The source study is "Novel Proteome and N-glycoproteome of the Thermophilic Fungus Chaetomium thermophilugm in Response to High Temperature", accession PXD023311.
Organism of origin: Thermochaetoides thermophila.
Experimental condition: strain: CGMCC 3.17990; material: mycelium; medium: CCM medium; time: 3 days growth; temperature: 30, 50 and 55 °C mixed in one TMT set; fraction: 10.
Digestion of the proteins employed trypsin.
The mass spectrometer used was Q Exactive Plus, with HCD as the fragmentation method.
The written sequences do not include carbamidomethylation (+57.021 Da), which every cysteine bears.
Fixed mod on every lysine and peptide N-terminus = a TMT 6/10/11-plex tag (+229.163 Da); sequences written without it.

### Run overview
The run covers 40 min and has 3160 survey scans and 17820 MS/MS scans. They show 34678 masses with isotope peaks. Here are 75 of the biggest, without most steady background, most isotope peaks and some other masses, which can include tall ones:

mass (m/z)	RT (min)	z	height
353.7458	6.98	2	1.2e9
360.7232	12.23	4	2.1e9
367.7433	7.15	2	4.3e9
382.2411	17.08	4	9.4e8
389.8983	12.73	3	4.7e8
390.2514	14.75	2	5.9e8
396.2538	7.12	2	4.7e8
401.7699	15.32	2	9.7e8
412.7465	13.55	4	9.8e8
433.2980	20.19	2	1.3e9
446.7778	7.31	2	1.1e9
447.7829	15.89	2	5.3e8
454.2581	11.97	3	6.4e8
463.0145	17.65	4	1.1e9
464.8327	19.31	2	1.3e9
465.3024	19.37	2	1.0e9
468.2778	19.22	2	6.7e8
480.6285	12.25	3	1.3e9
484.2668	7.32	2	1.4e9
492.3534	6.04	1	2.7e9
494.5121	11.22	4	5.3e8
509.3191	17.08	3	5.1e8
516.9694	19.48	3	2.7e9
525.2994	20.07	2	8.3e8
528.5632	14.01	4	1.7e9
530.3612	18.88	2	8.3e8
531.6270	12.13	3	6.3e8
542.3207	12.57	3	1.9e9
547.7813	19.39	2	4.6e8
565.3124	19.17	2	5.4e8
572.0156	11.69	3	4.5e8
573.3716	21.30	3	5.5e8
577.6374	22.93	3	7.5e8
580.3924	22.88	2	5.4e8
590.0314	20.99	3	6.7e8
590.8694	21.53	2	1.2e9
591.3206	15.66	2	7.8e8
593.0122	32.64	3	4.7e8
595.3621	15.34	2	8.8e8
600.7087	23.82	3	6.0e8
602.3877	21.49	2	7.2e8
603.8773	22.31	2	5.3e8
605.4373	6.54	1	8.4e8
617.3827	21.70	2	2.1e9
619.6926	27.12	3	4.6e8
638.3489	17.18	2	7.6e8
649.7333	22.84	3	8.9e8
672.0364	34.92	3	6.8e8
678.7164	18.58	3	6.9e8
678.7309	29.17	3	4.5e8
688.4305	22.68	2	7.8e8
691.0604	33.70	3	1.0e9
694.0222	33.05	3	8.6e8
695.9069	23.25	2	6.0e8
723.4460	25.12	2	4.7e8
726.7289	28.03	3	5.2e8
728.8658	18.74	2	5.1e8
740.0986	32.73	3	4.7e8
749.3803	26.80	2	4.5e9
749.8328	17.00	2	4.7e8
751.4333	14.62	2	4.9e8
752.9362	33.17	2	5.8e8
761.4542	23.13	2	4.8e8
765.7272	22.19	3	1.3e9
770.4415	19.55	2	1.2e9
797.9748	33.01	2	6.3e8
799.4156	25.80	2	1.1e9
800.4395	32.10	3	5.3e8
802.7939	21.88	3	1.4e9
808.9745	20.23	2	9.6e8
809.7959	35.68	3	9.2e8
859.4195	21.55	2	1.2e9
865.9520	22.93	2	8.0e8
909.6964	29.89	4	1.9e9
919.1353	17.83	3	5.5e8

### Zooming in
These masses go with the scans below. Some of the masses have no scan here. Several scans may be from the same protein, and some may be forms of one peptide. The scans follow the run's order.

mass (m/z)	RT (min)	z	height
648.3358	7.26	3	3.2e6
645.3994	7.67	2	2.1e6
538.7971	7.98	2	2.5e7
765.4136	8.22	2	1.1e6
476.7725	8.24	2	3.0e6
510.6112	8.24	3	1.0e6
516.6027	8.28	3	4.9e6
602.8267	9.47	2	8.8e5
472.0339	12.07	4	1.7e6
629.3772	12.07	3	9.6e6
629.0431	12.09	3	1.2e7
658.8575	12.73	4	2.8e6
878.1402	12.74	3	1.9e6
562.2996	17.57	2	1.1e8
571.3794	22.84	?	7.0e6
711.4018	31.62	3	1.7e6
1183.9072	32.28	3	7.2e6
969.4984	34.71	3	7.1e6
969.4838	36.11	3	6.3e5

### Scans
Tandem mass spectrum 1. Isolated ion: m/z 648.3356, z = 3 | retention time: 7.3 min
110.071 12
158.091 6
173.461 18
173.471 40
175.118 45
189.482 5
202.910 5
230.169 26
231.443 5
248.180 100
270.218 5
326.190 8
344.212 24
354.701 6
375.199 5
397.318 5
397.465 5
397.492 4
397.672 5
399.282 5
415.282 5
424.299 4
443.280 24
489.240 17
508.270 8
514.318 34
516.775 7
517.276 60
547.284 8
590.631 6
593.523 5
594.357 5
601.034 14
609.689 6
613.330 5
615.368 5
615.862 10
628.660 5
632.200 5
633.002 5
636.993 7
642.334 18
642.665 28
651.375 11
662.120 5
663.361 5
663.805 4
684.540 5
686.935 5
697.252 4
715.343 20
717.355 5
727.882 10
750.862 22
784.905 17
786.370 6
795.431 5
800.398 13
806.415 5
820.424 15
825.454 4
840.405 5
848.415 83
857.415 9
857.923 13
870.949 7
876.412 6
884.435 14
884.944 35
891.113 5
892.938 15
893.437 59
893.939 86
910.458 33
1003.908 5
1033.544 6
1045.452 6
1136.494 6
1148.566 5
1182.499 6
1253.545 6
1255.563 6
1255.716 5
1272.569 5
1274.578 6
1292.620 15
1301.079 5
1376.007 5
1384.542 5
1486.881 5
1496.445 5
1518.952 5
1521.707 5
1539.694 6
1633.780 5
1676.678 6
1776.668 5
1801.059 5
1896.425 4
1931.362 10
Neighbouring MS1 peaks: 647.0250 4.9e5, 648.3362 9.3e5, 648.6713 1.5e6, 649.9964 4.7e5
Call: no confident match

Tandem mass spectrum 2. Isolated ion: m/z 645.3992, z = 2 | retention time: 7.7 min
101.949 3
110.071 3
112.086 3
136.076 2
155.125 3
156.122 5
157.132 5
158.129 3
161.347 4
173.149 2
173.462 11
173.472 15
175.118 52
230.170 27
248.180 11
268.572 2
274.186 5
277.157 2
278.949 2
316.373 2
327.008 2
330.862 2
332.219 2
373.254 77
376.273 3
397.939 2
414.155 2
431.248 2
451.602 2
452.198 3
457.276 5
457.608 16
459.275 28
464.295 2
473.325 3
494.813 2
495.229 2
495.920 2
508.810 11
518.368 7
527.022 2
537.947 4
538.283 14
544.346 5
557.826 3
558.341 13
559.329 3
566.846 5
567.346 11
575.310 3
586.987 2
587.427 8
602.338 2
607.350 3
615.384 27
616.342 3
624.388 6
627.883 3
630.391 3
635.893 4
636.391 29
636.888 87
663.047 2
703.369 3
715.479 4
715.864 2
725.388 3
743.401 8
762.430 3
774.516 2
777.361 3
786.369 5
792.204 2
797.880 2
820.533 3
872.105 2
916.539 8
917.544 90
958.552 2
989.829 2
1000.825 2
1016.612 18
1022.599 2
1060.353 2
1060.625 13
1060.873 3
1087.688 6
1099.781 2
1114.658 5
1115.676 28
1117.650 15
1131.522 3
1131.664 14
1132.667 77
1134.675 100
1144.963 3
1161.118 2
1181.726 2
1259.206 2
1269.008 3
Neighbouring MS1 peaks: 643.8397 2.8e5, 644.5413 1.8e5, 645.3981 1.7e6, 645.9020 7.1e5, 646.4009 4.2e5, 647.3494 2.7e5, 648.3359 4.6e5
Call: KQSDVVR
How sure: 80%
Protein: Ribosomal protein L15 (CTHT_0002100, G0RZ88, Chaetomium thermophilum), if the peptide is right
Interpreted peaks: 112.086 imm(R-17) | 175.118 y1 | 230.170 tag ion | 274.186 y2 | 373.254 y3 | 459.275 b4^2+ | 508.810 b5^2+ | 558.341 b6^2+ | 575.310 y5 | 587.427 b1 | 636.391 precursor-18^2+ | 636.888 precursor-17^2+ | 703.369 y6 | 715.479 b2 | 774.516 a3 | 917.544 b4 | 1016.612 b5 | 1087.688 a6 | 1115.676 b6

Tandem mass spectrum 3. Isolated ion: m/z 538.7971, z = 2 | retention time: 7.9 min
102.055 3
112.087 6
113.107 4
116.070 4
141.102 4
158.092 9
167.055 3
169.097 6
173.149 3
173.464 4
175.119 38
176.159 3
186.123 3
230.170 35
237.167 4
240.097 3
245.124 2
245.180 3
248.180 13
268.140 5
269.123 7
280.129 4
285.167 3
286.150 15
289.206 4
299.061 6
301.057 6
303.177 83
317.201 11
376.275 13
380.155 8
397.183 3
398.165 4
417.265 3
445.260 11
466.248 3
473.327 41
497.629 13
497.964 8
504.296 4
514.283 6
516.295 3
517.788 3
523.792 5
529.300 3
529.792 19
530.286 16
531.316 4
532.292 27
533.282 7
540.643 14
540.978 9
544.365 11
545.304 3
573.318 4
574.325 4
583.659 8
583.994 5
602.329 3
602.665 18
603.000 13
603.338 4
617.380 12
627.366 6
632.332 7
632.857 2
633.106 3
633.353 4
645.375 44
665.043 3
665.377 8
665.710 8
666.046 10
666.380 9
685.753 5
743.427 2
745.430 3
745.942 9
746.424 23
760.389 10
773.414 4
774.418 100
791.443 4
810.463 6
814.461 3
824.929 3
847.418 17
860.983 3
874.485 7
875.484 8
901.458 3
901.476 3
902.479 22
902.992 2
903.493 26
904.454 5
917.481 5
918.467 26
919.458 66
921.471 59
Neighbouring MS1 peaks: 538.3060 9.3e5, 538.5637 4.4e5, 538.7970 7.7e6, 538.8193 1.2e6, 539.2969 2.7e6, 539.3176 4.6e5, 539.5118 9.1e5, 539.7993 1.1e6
Call: SQSLEQR
How sure: 99%
Protein: V-type proton ATPase subunit a (CTHT_0006730, G0RYH7, Chaetomium thermophilum)
Interpreted peaks: 102.055 imm(E) | 112.087 imm(R-17) | 158.092 y1-17 | 175.119 y1 | 230.170 tag ion | 285.167 y2-18 | 286.150 y2-17 | 289.206 a1 | 303.177 y2 | 317.201 b1 | 417.265 a2 | 445.260 b2 | 504.296 a3 | 514.283 b3-18 | 529.792 precursor-18^2+ | 530.286 precursor-17^2+ | 532.292 b3 | 545.304 y4 | 617.380 a4 | 627.366 b4-18 | 632.332 y5 | 645.375 b4 | 746.424 a5 | 760.389 y6 | 774.418 b5 | 874.485 a6 | 902.479 b6

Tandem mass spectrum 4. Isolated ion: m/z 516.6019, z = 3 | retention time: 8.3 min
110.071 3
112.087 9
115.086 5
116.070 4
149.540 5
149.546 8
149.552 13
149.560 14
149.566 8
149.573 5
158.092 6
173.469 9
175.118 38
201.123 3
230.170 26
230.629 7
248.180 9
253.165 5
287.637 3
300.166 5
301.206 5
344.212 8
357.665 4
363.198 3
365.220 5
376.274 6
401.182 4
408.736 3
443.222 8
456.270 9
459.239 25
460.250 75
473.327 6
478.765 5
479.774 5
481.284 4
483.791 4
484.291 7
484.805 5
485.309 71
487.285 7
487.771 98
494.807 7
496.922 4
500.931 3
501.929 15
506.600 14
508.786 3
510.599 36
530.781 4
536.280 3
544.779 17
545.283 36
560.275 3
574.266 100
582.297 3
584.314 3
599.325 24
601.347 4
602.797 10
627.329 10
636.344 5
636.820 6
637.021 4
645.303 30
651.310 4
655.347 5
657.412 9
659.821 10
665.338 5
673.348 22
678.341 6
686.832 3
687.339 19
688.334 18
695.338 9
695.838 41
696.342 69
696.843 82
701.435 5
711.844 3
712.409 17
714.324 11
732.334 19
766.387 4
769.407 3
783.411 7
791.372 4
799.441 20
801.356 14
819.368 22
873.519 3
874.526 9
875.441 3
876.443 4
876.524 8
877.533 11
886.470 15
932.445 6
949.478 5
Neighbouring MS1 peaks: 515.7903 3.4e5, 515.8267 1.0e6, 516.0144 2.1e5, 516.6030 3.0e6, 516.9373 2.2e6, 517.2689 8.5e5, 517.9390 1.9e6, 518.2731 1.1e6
Call: NDDASSLRPSTR
How sure: 99%
Protein: Putative exocyst complex component sec3 protein (CTHT_0043330, G0S8T7, Chaetomium thermophilum)
Interpreted peaks: 112.087 imm(R-17) | 158.092 y1-17 | 175.118 y1 | 201.123 internal SL | 230.170 tag ion | 230.629 y4^2+ | 300.166 y5-17^2+ | 344.212 b1 | 363.198 y3 | 365.220 y6^2+ | 408.736 y7^2+ | 443.222 y4-17 | 459.239 b2 | 460.250 y4 | 478.765 y9-18^2+ | 487.771 y9^2+ | 510.599 precursor-18^3+ | 536.280 y10-18^2+ | 544.779 b8^2+ | 545.283 y10^2+ | 574.266 b3 | 599.325 y5-17 | 602.797 y11^2+ | 636.820 b10^2+ | 645.303 b4 | 678.341 b11-18^2+ | 687.339 b11^2+ | 712.409 y6-17 | 714.324 b5-18 | 732.334 b5 | 791.372 a6 | 799.441 y7-17 | 801.356 b6-18 | 819.368 b6 | 886.470 y8-17 | 932.445 b7

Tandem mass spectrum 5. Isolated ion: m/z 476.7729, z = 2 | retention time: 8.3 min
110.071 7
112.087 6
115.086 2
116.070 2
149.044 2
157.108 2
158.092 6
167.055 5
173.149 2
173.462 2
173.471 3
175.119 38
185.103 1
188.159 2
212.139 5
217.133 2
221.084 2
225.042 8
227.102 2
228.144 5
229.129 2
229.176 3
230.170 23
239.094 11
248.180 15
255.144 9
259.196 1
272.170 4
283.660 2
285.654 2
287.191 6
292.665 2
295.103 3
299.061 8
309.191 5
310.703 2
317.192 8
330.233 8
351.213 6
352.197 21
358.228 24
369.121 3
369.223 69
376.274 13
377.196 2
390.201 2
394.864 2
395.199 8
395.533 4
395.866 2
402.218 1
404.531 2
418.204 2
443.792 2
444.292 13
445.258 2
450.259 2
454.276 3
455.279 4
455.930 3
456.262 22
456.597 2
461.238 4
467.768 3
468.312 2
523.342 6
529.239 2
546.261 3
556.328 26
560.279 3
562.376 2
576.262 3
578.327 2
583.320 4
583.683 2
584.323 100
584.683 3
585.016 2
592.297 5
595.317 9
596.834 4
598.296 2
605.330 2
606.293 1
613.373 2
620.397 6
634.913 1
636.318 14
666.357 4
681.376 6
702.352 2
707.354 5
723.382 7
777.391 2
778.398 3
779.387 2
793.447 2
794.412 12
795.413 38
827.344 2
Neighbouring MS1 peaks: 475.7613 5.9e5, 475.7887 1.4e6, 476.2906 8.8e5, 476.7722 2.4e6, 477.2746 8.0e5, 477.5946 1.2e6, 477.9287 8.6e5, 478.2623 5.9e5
Call: GAPEPPR
How sure: 99%
Protein: Zn(2)-C6 fungal-type domain-containing protein (CTHT_0011610, G0S0X8, Chaetomium thermophilum)
Interpreted peaks: 112.087 imm(R-17) | 157.108 y1-18 | 158.092 y1-17 | 175.119 y1 | 227.102 internal PE | 230.170 tag ion | 255.144 y2-17 | 259.196 a1 | 272.170 y2 | 287.191 b1 | 330.233 a2 | 351.213 y3-18 | 352.197 y3-17 | 358.228 b2 | 369.223 y3 | 455.279 b3 | 467.768 precursor-18^2+ | 556.328 a4 | 584.323 b4 | 595.317 y5 | 666.357 y6 | 681.376 b5
Probable co-eluting peptide: YGADAAR, charge 2, m/z 476.76; its peaks: 317.192 y3 | 560.279 y6 | 636.318 b4 | 707.354 b5

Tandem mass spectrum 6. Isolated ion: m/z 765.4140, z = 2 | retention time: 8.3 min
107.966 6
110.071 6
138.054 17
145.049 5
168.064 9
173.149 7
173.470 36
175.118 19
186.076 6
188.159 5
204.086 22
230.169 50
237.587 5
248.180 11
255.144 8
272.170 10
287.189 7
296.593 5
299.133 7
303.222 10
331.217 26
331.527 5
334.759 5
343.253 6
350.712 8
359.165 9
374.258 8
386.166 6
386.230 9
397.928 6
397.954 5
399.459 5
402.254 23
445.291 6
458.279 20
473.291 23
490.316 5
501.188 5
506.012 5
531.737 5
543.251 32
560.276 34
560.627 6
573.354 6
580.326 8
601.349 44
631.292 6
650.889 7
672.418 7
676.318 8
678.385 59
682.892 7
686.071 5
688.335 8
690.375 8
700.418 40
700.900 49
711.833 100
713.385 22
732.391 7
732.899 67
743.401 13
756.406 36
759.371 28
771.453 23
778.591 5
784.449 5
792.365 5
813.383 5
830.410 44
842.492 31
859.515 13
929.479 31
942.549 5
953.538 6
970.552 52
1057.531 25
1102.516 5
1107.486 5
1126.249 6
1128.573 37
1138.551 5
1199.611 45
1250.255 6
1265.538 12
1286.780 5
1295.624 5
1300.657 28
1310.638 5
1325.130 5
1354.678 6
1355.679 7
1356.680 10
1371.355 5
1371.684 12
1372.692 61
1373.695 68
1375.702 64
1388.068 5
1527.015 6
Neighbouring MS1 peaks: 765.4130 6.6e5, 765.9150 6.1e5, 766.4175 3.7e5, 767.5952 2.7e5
Call: TAAQVAAQPSNSR
How sure: 99%
Protein: Putative exocyst complex component sec3 protein (CTHT_0043330, G0S8T7, Chaetomium thermophilum)
Interpreted peaks: 175.118 y1 | 230.169 tag ion | 299.133 internal PSN | 303.222 a1 | 331.217 b1 | 359.165 y3-17 | 374.258 a2 | 386.166 internal PSNS | 402.254 b2 | 445.291 a3 | 473.291 b3 | 543.251 y5-17 | 560.276 y5 | 573.354 a4 | 601.349 b4 | 672.418 a5 | 688.335 y6 | 700.418 b5 | 756.406 precursor-18^2+ | 759.371 y7 | 771.453 b6 | 813.383 y8-17 | 830.410 y8 | 842.492 b7 | 929.479 y9 | 942.549 a8 | 970.552 b8 | 1057.531 y10 | 1128.573 y11 | 1199.611 y12

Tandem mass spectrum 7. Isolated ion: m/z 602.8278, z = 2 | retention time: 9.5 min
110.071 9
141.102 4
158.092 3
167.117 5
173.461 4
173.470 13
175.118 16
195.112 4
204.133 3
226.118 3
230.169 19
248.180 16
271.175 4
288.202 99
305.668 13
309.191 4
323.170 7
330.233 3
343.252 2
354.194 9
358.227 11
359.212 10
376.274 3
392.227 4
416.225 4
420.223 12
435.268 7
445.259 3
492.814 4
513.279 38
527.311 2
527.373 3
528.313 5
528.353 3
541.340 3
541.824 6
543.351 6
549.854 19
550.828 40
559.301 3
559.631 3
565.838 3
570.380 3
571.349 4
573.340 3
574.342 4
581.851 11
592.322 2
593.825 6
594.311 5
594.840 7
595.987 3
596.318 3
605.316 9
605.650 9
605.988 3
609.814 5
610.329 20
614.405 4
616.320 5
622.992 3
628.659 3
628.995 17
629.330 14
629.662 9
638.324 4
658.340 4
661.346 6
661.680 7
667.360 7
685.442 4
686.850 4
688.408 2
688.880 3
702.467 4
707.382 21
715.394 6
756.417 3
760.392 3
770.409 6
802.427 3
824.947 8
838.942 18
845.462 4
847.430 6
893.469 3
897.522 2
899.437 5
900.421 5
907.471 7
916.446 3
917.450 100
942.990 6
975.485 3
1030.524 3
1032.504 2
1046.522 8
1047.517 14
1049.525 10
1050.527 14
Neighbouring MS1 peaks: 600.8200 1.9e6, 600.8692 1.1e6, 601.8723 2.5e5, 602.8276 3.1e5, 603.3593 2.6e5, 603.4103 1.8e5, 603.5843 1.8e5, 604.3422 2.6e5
Call: QSNGVSDIR
How sure: 99%
Protein: CTLH domain-containing protein (CTHT_0061820, G0SFF1, Chaetomium thermophilum)
Interpreted peaks: 158.092 y1-17 | 175.118 y1 | 230.169 tag ion | 271.175 y2-17 | 288.202 y2 | 330.233 a1 | 358.227 b1 | 445.259 b2 | 559.301 b3 | 593.825 precursor-18^2+ | 594.311 precursor-17^2+ | 616.320 b4 | 715.394 b5 | 760.392 y7 | 802.427 b6 | 847.430 y8 | 899.437 b7-18 | 900.421 b7-17 | 917.450 b7 | 1030.524 b8

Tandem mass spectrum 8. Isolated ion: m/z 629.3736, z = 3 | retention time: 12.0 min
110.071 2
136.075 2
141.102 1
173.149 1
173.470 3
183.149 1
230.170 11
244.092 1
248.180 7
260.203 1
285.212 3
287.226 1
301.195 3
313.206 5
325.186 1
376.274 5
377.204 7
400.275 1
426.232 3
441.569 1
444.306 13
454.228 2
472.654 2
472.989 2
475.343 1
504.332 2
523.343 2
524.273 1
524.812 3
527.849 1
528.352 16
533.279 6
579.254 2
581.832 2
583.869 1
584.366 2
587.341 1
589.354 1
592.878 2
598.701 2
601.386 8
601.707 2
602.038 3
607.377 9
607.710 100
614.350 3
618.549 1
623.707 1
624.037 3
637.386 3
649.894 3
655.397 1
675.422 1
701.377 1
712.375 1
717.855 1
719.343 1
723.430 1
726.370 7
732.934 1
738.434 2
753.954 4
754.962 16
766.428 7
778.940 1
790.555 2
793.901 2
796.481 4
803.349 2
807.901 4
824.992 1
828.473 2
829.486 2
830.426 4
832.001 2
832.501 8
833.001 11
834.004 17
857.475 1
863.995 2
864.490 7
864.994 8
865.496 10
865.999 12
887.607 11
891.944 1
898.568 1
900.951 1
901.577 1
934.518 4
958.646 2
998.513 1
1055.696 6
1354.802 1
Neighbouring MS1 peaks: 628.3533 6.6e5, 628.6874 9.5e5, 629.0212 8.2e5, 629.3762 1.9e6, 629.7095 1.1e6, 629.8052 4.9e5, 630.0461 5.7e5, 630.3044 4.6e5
Call: M[Oxidation]PINEPAPGKK selected as M+1
How sure: 90%
Protein: 4-hydroxyphenylpyruvate dioxygenase (CTHT_0002700, G0RZE7, Chaetomium thermophilum)
Interpreted peaks: 230.170 tag ion | 325.186 internal PIN | 376.274 y1 | 377.204 b1 | 444.306 y4^2+ | 454.228 internal PINE | 523.343 b3-64 | 528.352 y6^2+ | 583.869 y7-18^2+ | 584.366 y7-18^2+ M+1 | 587.341 b3 | 592.878 y7^2+ | 607.710 precursor-64^3+ | 637.386 b4-64 | 649.894 y8^2+ | 701.377 b4 | 754.962 y10^2+ | 766.428 b5-64 | 790.555 y3 | 830.426 b5 | 887.607 y4 | 934.518 b7-64 | 958.646 y5 | 998.513 b7 | 1055.696 y6

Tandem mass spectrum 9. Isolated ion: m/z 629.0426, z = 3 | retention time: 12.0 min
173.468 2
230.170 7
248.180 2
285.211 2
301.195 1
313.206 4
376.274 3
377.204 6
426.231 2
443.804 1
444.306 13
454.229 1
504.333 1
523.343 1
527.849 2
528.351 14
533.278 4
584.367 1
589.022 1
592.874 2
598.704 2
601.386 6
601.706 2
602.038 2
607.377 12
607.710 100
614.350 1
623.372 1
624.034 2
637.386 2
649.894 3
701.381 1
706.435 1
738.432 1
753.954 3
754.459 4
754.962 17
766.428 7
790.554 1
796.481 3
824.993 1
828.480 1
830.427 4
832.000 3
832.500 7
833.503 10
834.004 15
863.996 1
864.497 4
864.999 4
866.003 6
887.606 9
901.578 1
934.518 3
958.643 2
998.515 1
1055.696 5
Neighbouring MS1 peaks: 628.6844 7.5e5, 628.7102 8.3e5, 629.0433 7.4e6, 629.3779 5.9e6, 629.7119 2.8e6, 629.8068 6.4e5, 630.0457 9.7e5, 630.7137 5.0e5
Call: M[Oxidation]PINEPAPGKK
How sure: 99%
Protein: 4-hydroxyphenylpyruvate dioxygenase (CTHT_0002700, G0RZE7, Chaetomium thermophilum)
Interpreted peaks: 230.170 tag ion | 376.274 y1 | 377.204 b1 | 444.306 y4^2+ | 454.229 internal PINE | 523.343 b3-64 | 528.351 y6^2+ | 592.874 y7^2+ | 607.710 precursor-64^3+ | 623.372 precursor-17^3+ | 637.386 b4-64 | 649.894 y8^2+ | 701.381 b4 | 706.435 y9^2+ | 754.962 y10^2+ | 766.428 b5-64 | 790.554 y3 | 830.427 b5 | 887.606 y4 | 934.518 b7-64 | 958.643 y5 | 998.515 b7 | 1055.696 y6

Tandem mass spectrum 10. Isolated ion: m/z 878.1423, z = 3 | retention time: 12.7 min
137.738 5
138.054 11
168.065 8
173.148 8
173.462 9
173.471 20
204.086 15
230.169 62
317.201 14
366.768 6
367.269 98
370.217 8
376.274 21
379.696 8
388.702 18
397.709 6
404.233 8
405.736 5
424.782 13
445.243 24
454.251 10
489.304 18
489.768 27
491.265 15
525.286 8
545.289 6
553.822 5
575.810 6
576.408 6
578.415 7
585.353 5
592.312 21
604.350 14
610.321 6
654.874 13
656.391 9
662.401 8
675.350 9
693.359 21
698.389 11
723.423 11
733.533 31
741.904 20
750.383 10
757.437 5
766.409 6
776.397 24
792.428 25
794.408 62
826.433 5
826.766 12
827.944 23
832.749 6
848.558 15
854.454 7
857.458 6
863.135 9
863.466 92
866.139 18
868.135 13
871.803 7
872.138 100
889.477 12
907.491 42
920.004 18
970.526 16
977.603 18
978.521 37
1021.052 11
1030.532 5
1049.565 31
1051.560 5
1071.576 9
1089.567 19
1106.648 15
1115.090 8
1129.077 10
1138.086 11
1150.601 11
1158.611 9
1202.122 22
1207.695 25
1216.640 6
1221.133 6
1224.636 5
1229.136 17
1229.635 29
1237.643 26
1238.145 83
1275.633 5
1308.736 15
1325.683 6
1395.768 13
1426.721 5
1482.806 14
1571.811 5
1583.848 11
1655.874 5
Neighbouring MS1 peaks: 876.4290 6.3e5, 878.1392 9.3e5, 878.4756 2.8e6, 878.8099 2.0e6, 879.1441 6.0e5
Call: SSSTTTIAATSSTTEEDKK
How sure: 99%
Protein: Protein phosphatase 2C homolog 2 (CTHT_0050940, G0SD91, Chaetomium thermophilum)
Interpreted peaks: 230.169 tag ion | 317.201 b1 | 367.269 y2^2+ | 376.274 y1 | 404.233 b2 | 424.782 y3^2+ | 489.304 y4^2+ | 491.265 b3 | 553.822 y5^2+ | 592.312 b4 | 604.350 y6^2+ | 654.874 y7^2+ | 675.350 b5-18 | 693.359 b5 | 698.389 y8^2+ | 733.533 y2 | 741.904 y9^2+ | 766.409 a6 | 776.397 b6-18 | 792.428 y10^2+ | 794.408 b6 | 827.944 y11^2+ | 848.558 y3 | 854.454 y12-18^2+ | 863.466 y12^2+ | 872.138 precursor-18^3+ | 889.477 b7-18 | 907.491 b7 | 920.004 y13^2+ | 970.526 y14^2+ | 977.603 y4 | 978.521 b8 | 1021.052 y15^2+ | 1049.565 b9 | 1071.576 y16^2+ | 1106.648 y5 | 1115.090 y17^2+ | 1129.077 b18^2+ | 1150.601 b10 | 1158.611 y18^2+ | 1207.695 y6 | 1237.643 b11 | 1308.736 y7 | 1395.768 y8 | 1482.806 y9 | 1583.848 y10

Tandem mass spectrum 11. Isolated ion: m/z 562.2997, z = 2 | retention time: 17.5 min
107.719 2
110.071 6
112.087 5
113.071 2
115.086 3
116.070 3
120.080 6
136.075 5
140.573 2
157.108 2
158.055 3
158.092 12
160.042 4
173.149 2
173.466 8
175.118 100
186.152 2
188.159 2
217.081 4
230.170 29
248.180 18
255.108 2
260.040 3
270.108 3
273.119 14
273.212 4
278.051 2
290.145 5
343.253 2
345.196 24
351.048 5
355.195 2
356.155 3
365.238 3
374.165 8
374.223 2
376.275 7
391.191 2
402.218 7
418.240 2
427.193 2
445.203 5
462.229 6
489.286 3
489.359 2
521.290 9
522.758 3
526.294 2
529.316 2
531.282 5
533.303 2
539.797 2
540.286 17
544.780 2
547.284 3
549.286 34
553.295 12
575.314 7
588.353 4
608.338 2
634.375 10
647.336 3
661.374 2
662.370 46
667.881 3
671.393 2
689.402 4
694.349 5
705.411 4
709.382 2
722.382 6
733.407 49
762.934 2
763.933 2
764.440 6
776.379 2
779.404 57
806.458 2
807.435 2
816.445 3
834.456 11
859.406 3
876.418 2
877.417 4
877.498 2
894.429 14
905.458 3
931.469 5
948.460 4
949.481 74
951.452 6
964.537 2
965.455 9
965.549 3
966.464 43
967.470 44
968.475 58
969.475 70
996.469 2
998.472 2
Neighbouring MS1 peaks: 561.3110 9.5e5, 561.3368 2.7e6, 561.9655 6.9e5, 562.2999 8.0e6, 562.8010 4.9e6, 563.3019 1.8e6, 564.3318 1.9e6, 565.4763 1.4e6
Call: DGFLATDR
How sure: 99%
Protein: Protein phosphatase 2C homolog 2 (CTHT_0050940, G0SD91, Chaetomium thermophilum)
Interpreted peaks: 112.087 imm(R-17) | 120.080 imm(F) | 157.108 y1-18 | 158.092 y1-17 | 175.118 y1 | 217.081 internal TD | 230.170 tag ion | 273.119 y2-17 | 290.145 y2 | 345.196 b1 | 374.165 y3-17 | 374.223 a2 | 391.191 y3 | 402.218 b2 | 445.203 y4-17 | 462.229 y4 | 521.290 a3 | 549.286 b3 | 553.295 precursor-18^2+ | 575.314 y5 | 634.375 a4 | 662.370 b4 | 705.411 a5 | 722.382 y6 | 733.407 b5 | 779.404 y7 | 806.458 a6 | 816.445 b6-18 | 834.456 b6 | 931.469 b7-18 | 949.481 b7

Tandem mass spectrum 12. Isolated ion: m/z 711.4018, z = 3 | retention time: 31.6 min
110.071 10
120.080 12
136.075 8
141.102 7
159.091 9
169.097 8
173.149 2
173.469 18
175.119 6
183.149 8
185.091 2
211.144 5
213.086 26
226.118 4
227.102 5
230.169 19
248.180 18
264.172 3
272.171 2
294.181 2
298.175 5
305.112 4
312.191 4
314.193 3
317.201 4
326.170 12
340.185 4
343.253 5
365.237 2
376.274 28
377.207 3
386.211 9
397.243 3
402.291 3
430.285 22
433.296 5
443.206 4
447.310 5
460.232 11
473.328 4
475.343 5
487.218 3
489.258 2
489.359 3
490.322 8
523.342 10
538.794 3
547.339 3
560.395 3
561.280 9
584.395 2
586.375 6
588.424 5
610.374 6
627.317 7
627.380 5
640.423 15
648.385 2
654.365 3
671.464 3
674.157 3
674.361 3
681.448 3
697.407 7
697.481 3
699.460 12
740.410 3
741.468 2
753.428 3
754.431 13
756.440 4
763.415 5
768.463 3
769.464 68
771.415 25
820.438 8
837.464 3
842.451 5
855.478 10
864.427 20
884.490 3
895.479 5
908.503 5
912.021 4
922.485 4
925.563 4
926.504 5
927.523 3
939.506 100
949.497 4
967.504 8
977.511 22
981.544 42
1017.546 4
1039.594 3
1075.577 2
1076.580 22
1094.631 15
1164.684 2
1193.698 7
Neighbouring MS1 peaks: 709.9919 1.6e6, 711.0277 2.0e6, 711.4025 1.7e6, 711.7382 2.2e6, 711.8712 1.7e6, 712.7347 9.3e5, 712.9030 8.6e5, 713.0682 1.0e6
Call: SIPLEPDLVPAPLTPGMR
How sure: 99%
Protein: Putative exocyst complex component sec3 protein (CTHT_0043330, G0S8T7, Chaetomium thermophilum)
Interpreted peaks: 141.102 internal PA-28 | 169.097 internal PA | 175.119 y1 | 183.149 internal IP-28 | 185.091 internal PD-28 | 211.144 internal IP | 213.086 internal PD | 227.102 internal EP | 230.169 tag ion | 294.181 internal PLT-18 | 312.191 internal PLT | 317.201 b1 | 326.170 internal PDL | 340.185 internal PLE | 377.207 y7-18^2+ | 386.211 y7^2+ | 402.291 a2 | 430.285 b2 | 443.206 y4-17 | 460.232 y4 | 561.280 y5 | 640.423 b4 | 674.361 y6 | 741.468 a5 | 769.464 b5 | 771.415 y7 | 842.451 y8 | 908.503 y17^2+ | 922.485 y9-17 | 939.506 y9 | 981.544 b7 | 1094.631 b8 | 1193.698 b9

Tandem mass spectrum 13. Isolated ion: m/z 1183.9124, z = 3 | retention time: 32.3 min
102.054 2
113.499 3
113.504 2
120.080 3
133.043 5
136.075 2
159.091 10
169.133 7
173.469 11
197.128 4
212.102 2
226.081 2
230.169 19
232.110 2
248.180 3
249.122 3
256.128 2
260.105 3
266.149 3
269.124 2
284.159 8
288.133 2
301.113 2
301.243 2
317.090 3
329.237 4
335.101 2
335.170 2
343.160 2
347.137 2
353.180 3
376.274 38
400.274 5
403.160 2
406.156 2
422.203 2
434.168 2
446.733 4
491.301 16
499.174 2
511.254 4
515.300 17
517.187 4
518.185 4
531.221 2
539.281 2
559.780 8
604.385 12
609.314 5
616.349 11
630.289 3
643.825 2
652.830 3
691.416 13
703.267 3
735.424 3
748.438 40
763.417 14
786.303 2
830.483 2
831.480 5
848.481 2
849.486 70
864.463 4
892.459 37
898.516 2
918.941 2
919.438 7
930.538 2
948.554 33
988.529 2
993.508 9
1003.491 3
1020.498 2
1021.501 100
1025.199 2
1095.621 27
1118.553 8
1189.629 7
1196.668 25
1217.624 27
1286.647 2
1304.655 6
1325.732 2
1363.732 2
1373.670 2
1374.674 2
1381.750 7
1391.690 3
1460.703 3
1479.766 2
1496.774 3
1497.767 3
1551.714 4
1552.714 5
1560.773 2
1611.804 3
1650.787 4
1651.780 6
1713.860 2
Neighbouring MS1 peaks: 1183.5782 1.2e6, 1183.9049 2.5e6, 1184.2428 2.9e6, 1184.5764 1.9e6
Call: VADTFEEPVSSCVWTDDGQTFVTGSLDK selected as M+1
How sure: 99%
Protein: CTLH domain-containing protein (CTHT_0061820, G0SFF1, Chaetomium thermophilum)
Interpreted peaks: 102.054 imm(E) | 120.080 imm(F) | 133.043 imm(C(cam)) | 159.091 imm(W) | 169.133 internal PV-28 | 197.128 internal PV | 230.169 tag ion | 232.110 internal CV-28 | 249.122 internal TF | 260.105 internal CV | 266.149 internal PVS-18 | 284.159 internal PVS | 288.133 internal WT | 301.113 internal DGQ | 301.243 a1 | 317.090 internal SSC-18 | 329.237 b1 | 335.101 internal SSC | 347.137 internal SCV | 376.274 y1 | 400.274 b2 | 403.160 internal WTD | 434.168 internal VSSC | 491.301 y2 | 515.300 b3 | 518.185 internal WTDD | 531.221 internal PVSSC | 604.385 y3 | 616.349 b4 | 630.289 internal PVSSCV | 691.416 y4 | 735.424 a5 | 748.438 y5 | 763.417 b5 | 831.480 y6-18 | 849.486 y6 | 864.463 a6 | 892.459 b6 | 930.538 y7-18 | 948.554 y7 | 993.508 a7 | 1003.491 b7-18 | 1021.501 b7 | 1095.621 y8 | 1118.553 b8 | 1189.629 a9 | 1196.668 y9 | 1217.624 b9 | 1286.647 b10-18 | 1304.655 b10 | 1363.732 y11-18 | 1373.670 b11-18 | 1374.674 b11-18 M+1 | 1381.750 y11 | 1391.690 b11 | 1496.774 y12 | 1497.767 y12 M+1 | 1551.714 b12 | 1552.714 b12 M+1 | 1611.804 y13 | 1650.787 b13 | 1651.780 b13 M+1

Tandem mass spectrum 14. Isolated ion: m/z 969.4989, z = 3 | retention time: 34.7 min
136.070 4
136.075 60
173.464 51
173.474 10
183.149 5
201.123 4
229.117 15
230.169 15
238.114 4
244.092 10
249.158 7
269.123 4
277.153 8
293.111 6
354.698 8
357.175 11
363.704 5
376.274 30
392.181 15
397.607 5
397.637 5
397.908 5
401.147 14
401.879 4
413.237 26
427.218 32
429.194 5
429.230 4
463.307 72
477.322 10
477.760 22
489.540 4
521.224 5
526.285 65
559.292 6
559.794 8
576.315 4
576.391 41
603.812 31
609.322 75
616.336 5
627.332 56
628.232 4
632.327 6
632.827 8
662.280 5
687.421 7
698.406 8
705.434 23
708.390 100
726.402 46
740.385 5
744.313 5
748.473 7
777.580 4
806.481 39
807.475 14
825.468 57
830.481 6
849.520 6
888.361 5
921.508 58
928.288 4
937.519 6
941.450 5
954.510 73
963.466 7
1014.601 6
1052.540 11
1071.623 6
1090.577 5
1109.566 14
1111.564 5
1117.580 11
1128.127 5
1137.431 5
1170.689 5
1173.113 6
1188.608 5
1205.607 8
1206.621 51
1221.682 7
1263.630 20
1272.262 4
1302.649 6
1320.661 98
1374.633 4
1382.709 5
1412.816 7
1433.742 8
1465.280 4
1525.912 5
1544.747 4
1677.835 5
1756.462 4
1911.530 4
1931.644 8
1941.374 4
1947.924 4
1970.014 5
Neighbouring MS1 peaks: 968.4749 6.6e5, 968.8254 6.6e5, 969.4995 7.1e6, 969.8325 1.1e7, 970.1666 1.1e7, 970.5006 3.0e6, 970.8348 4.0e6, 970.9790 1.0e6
Call: no reliable match

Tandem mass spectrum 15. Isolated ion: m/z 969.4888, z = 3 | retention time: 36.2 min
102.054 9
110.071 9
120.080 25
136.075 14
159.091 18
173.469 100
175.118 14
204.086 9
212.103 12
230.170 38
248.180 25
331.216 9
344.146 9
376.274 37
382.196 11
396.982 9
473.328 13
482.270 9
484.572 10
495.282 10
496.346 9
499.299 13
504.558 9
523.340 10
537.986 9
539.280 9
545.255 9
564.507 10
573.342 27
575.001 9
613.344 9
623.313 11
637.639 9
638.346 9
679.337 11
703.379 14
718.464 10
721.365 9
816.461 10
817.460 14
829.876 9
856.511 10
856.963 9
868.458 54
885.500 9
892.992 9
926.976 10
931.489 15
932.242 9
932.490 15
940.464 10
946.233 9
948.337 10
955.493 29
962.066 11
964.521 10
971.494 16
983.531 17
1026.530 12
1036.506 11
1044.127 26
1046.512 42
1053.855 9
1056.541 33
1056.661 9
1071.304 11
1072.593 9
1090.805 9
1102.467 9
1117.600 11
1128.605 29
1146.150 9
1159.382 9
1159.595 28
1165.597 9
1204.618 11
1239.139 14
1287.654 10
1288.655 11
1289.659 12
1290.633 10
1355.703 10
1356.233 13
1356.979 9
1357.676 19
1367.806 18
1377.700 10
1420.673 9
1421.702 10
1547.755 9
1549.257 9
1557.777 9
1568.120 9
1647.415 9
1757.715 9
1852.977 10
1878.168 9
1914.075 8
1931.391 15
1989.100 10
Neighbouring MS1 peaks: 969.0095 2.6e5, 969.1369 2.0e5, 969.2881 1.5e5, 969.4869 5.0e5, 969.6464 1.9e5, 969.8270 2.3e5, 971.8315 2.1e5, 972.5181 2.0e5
Call: TWWLDDLQSIESFTSPSANPNLR
How sure: 99%
Protein: Putative exocyst complex component sec3 protein (CTHT_0043330, G0S8T7, Chaetomium thermophilum)
Interpreted peaks: 102.054 imm(E) | 120.080 imm(F) | 159.091 imm(W) | 175.118 y1 | 230.170 tag ion | 331.216 b1 | 344.146 internal LDD | 482.270 y4-17 | 499.299 y4 | 613.344 y5 | 703.379 b3 | 816.461 b4 | 868.458 y8 | 931.489 b5 | 932.490 b5 M+1 | 955.493 y9 | 1046.512 b6 | 1056.541 y10 | 1159.595 b7 | 1287.654 b8 | 1288.655 b8 M+1 | 1289.659 b8 M+2 | 1290.633 y12 | 1357.676 b9-17

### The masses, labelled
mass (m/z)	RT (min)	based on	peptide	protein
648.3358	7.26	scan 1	no label	-
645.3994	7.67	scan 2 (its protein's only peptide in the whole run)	KQSDVVR (uncertain)	Ribosomal protein L15 (G0RZ88), if the peptide is right (rests on one peptide)
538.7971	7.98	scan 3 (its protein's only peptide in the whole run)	SQSLEQR	V-type proton ATPase subunit a (G0RYH7) (rests on one peptide)
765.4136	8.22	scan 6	TAAQVAAQPSNSR	Putative exocyst complex component sec3 protein (G0S8T7)
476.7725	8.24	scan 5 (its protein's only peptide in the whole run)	GAPEPPR	Zn(2)-C6 fungal-type domain-containing protein (G0S0X8) (rests on one peptide)
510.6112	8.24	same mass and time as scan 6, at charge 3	TAAQVAAQPSNSR	Putative exocyst complex component sec3 protein (G0S8T7)
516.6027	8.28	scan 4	NDDASSLRPSTR	Putative exocyst complex component sec3 protein (G0S8T7)
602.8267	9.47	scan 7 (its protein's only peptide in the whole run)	QSNGVSDIR	CTLH domain-containing protein (G0SFF1) (rests on one peptide)
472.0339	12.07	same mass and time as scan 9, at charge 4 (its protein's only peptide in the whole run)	M[Oxidation]PINEPAPGKK	4-hydroxyphenylpyruvate dioxygenase (G0RZE7) (rests on one peptide)
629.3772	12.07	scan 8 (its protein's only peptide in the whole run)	M[Oxidation]PINEPAPGKK selected as M+1	4-hydroxyphenylpyruvate dioxygenase (G0RZE7) (rests on one peptide)
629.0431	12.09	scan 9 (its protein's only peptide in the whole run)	M[Oxidation]PINEPAPGKK	4-hydroxyphenylpyruvate dioxygenase (G0RZE7) (rests on one peptide)
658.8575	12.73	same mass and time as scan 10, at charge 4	SSSTTTIAATSSTTEEDKK	Protein phosphatase 2C homolog 2 (G0SD91)
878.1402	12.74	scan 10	SSSTTTIAATSSTTEEDKK	Protein phosphatase 2C homolog 2 (G0SD91)
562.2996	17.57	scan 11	DGFLATDR	Protein phosphatase 2C homolog 2 (G0SD91)
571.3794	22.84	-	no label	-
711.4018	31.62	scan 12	SIPLEPDLVPAPLTPGMR	Putative exocyst complex component sec3 protein (G0S8T7)
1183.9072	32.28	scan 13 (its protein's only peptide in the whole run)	VADTFEEPVSSCVWTDDGQTFVTGSLDK selected as M+1	CTLH domain-containing protein (G0SFF1) (rests on one peptide)
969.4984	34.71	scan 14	no label	-
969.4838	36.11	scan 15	TWWLDDLQSIESFTSPSANPNLR	Putative exocyst complex component sec3 protein (G0S8T7)

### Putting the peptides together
- Scans 4, 6, 12 and 15: 4 peptides of Putative exocyst complex component sec3 protein (CTHT_0043330, G0S8T7, Chaetomium thermophilum). These scans cover residues 95-117, 307-318, 356-373 and 1309-1321 of its 1438 residues.
- Scans 7 and 13: 2 peptides of CTLH domain-containing protein (CTHT_0061820, G0SFF1, Chaetomium thermophilum). These scans cover residues 562-589 and 780-788 of its 797 residues.
- Scans 10 and 11: 2 peptides of Protein phosphatase 2C homolog 2 (CTHT_0050940, G0SD91, Chaetomium thermophilum). These scans cover residues 104-111 and 396-414 of its 437 residues.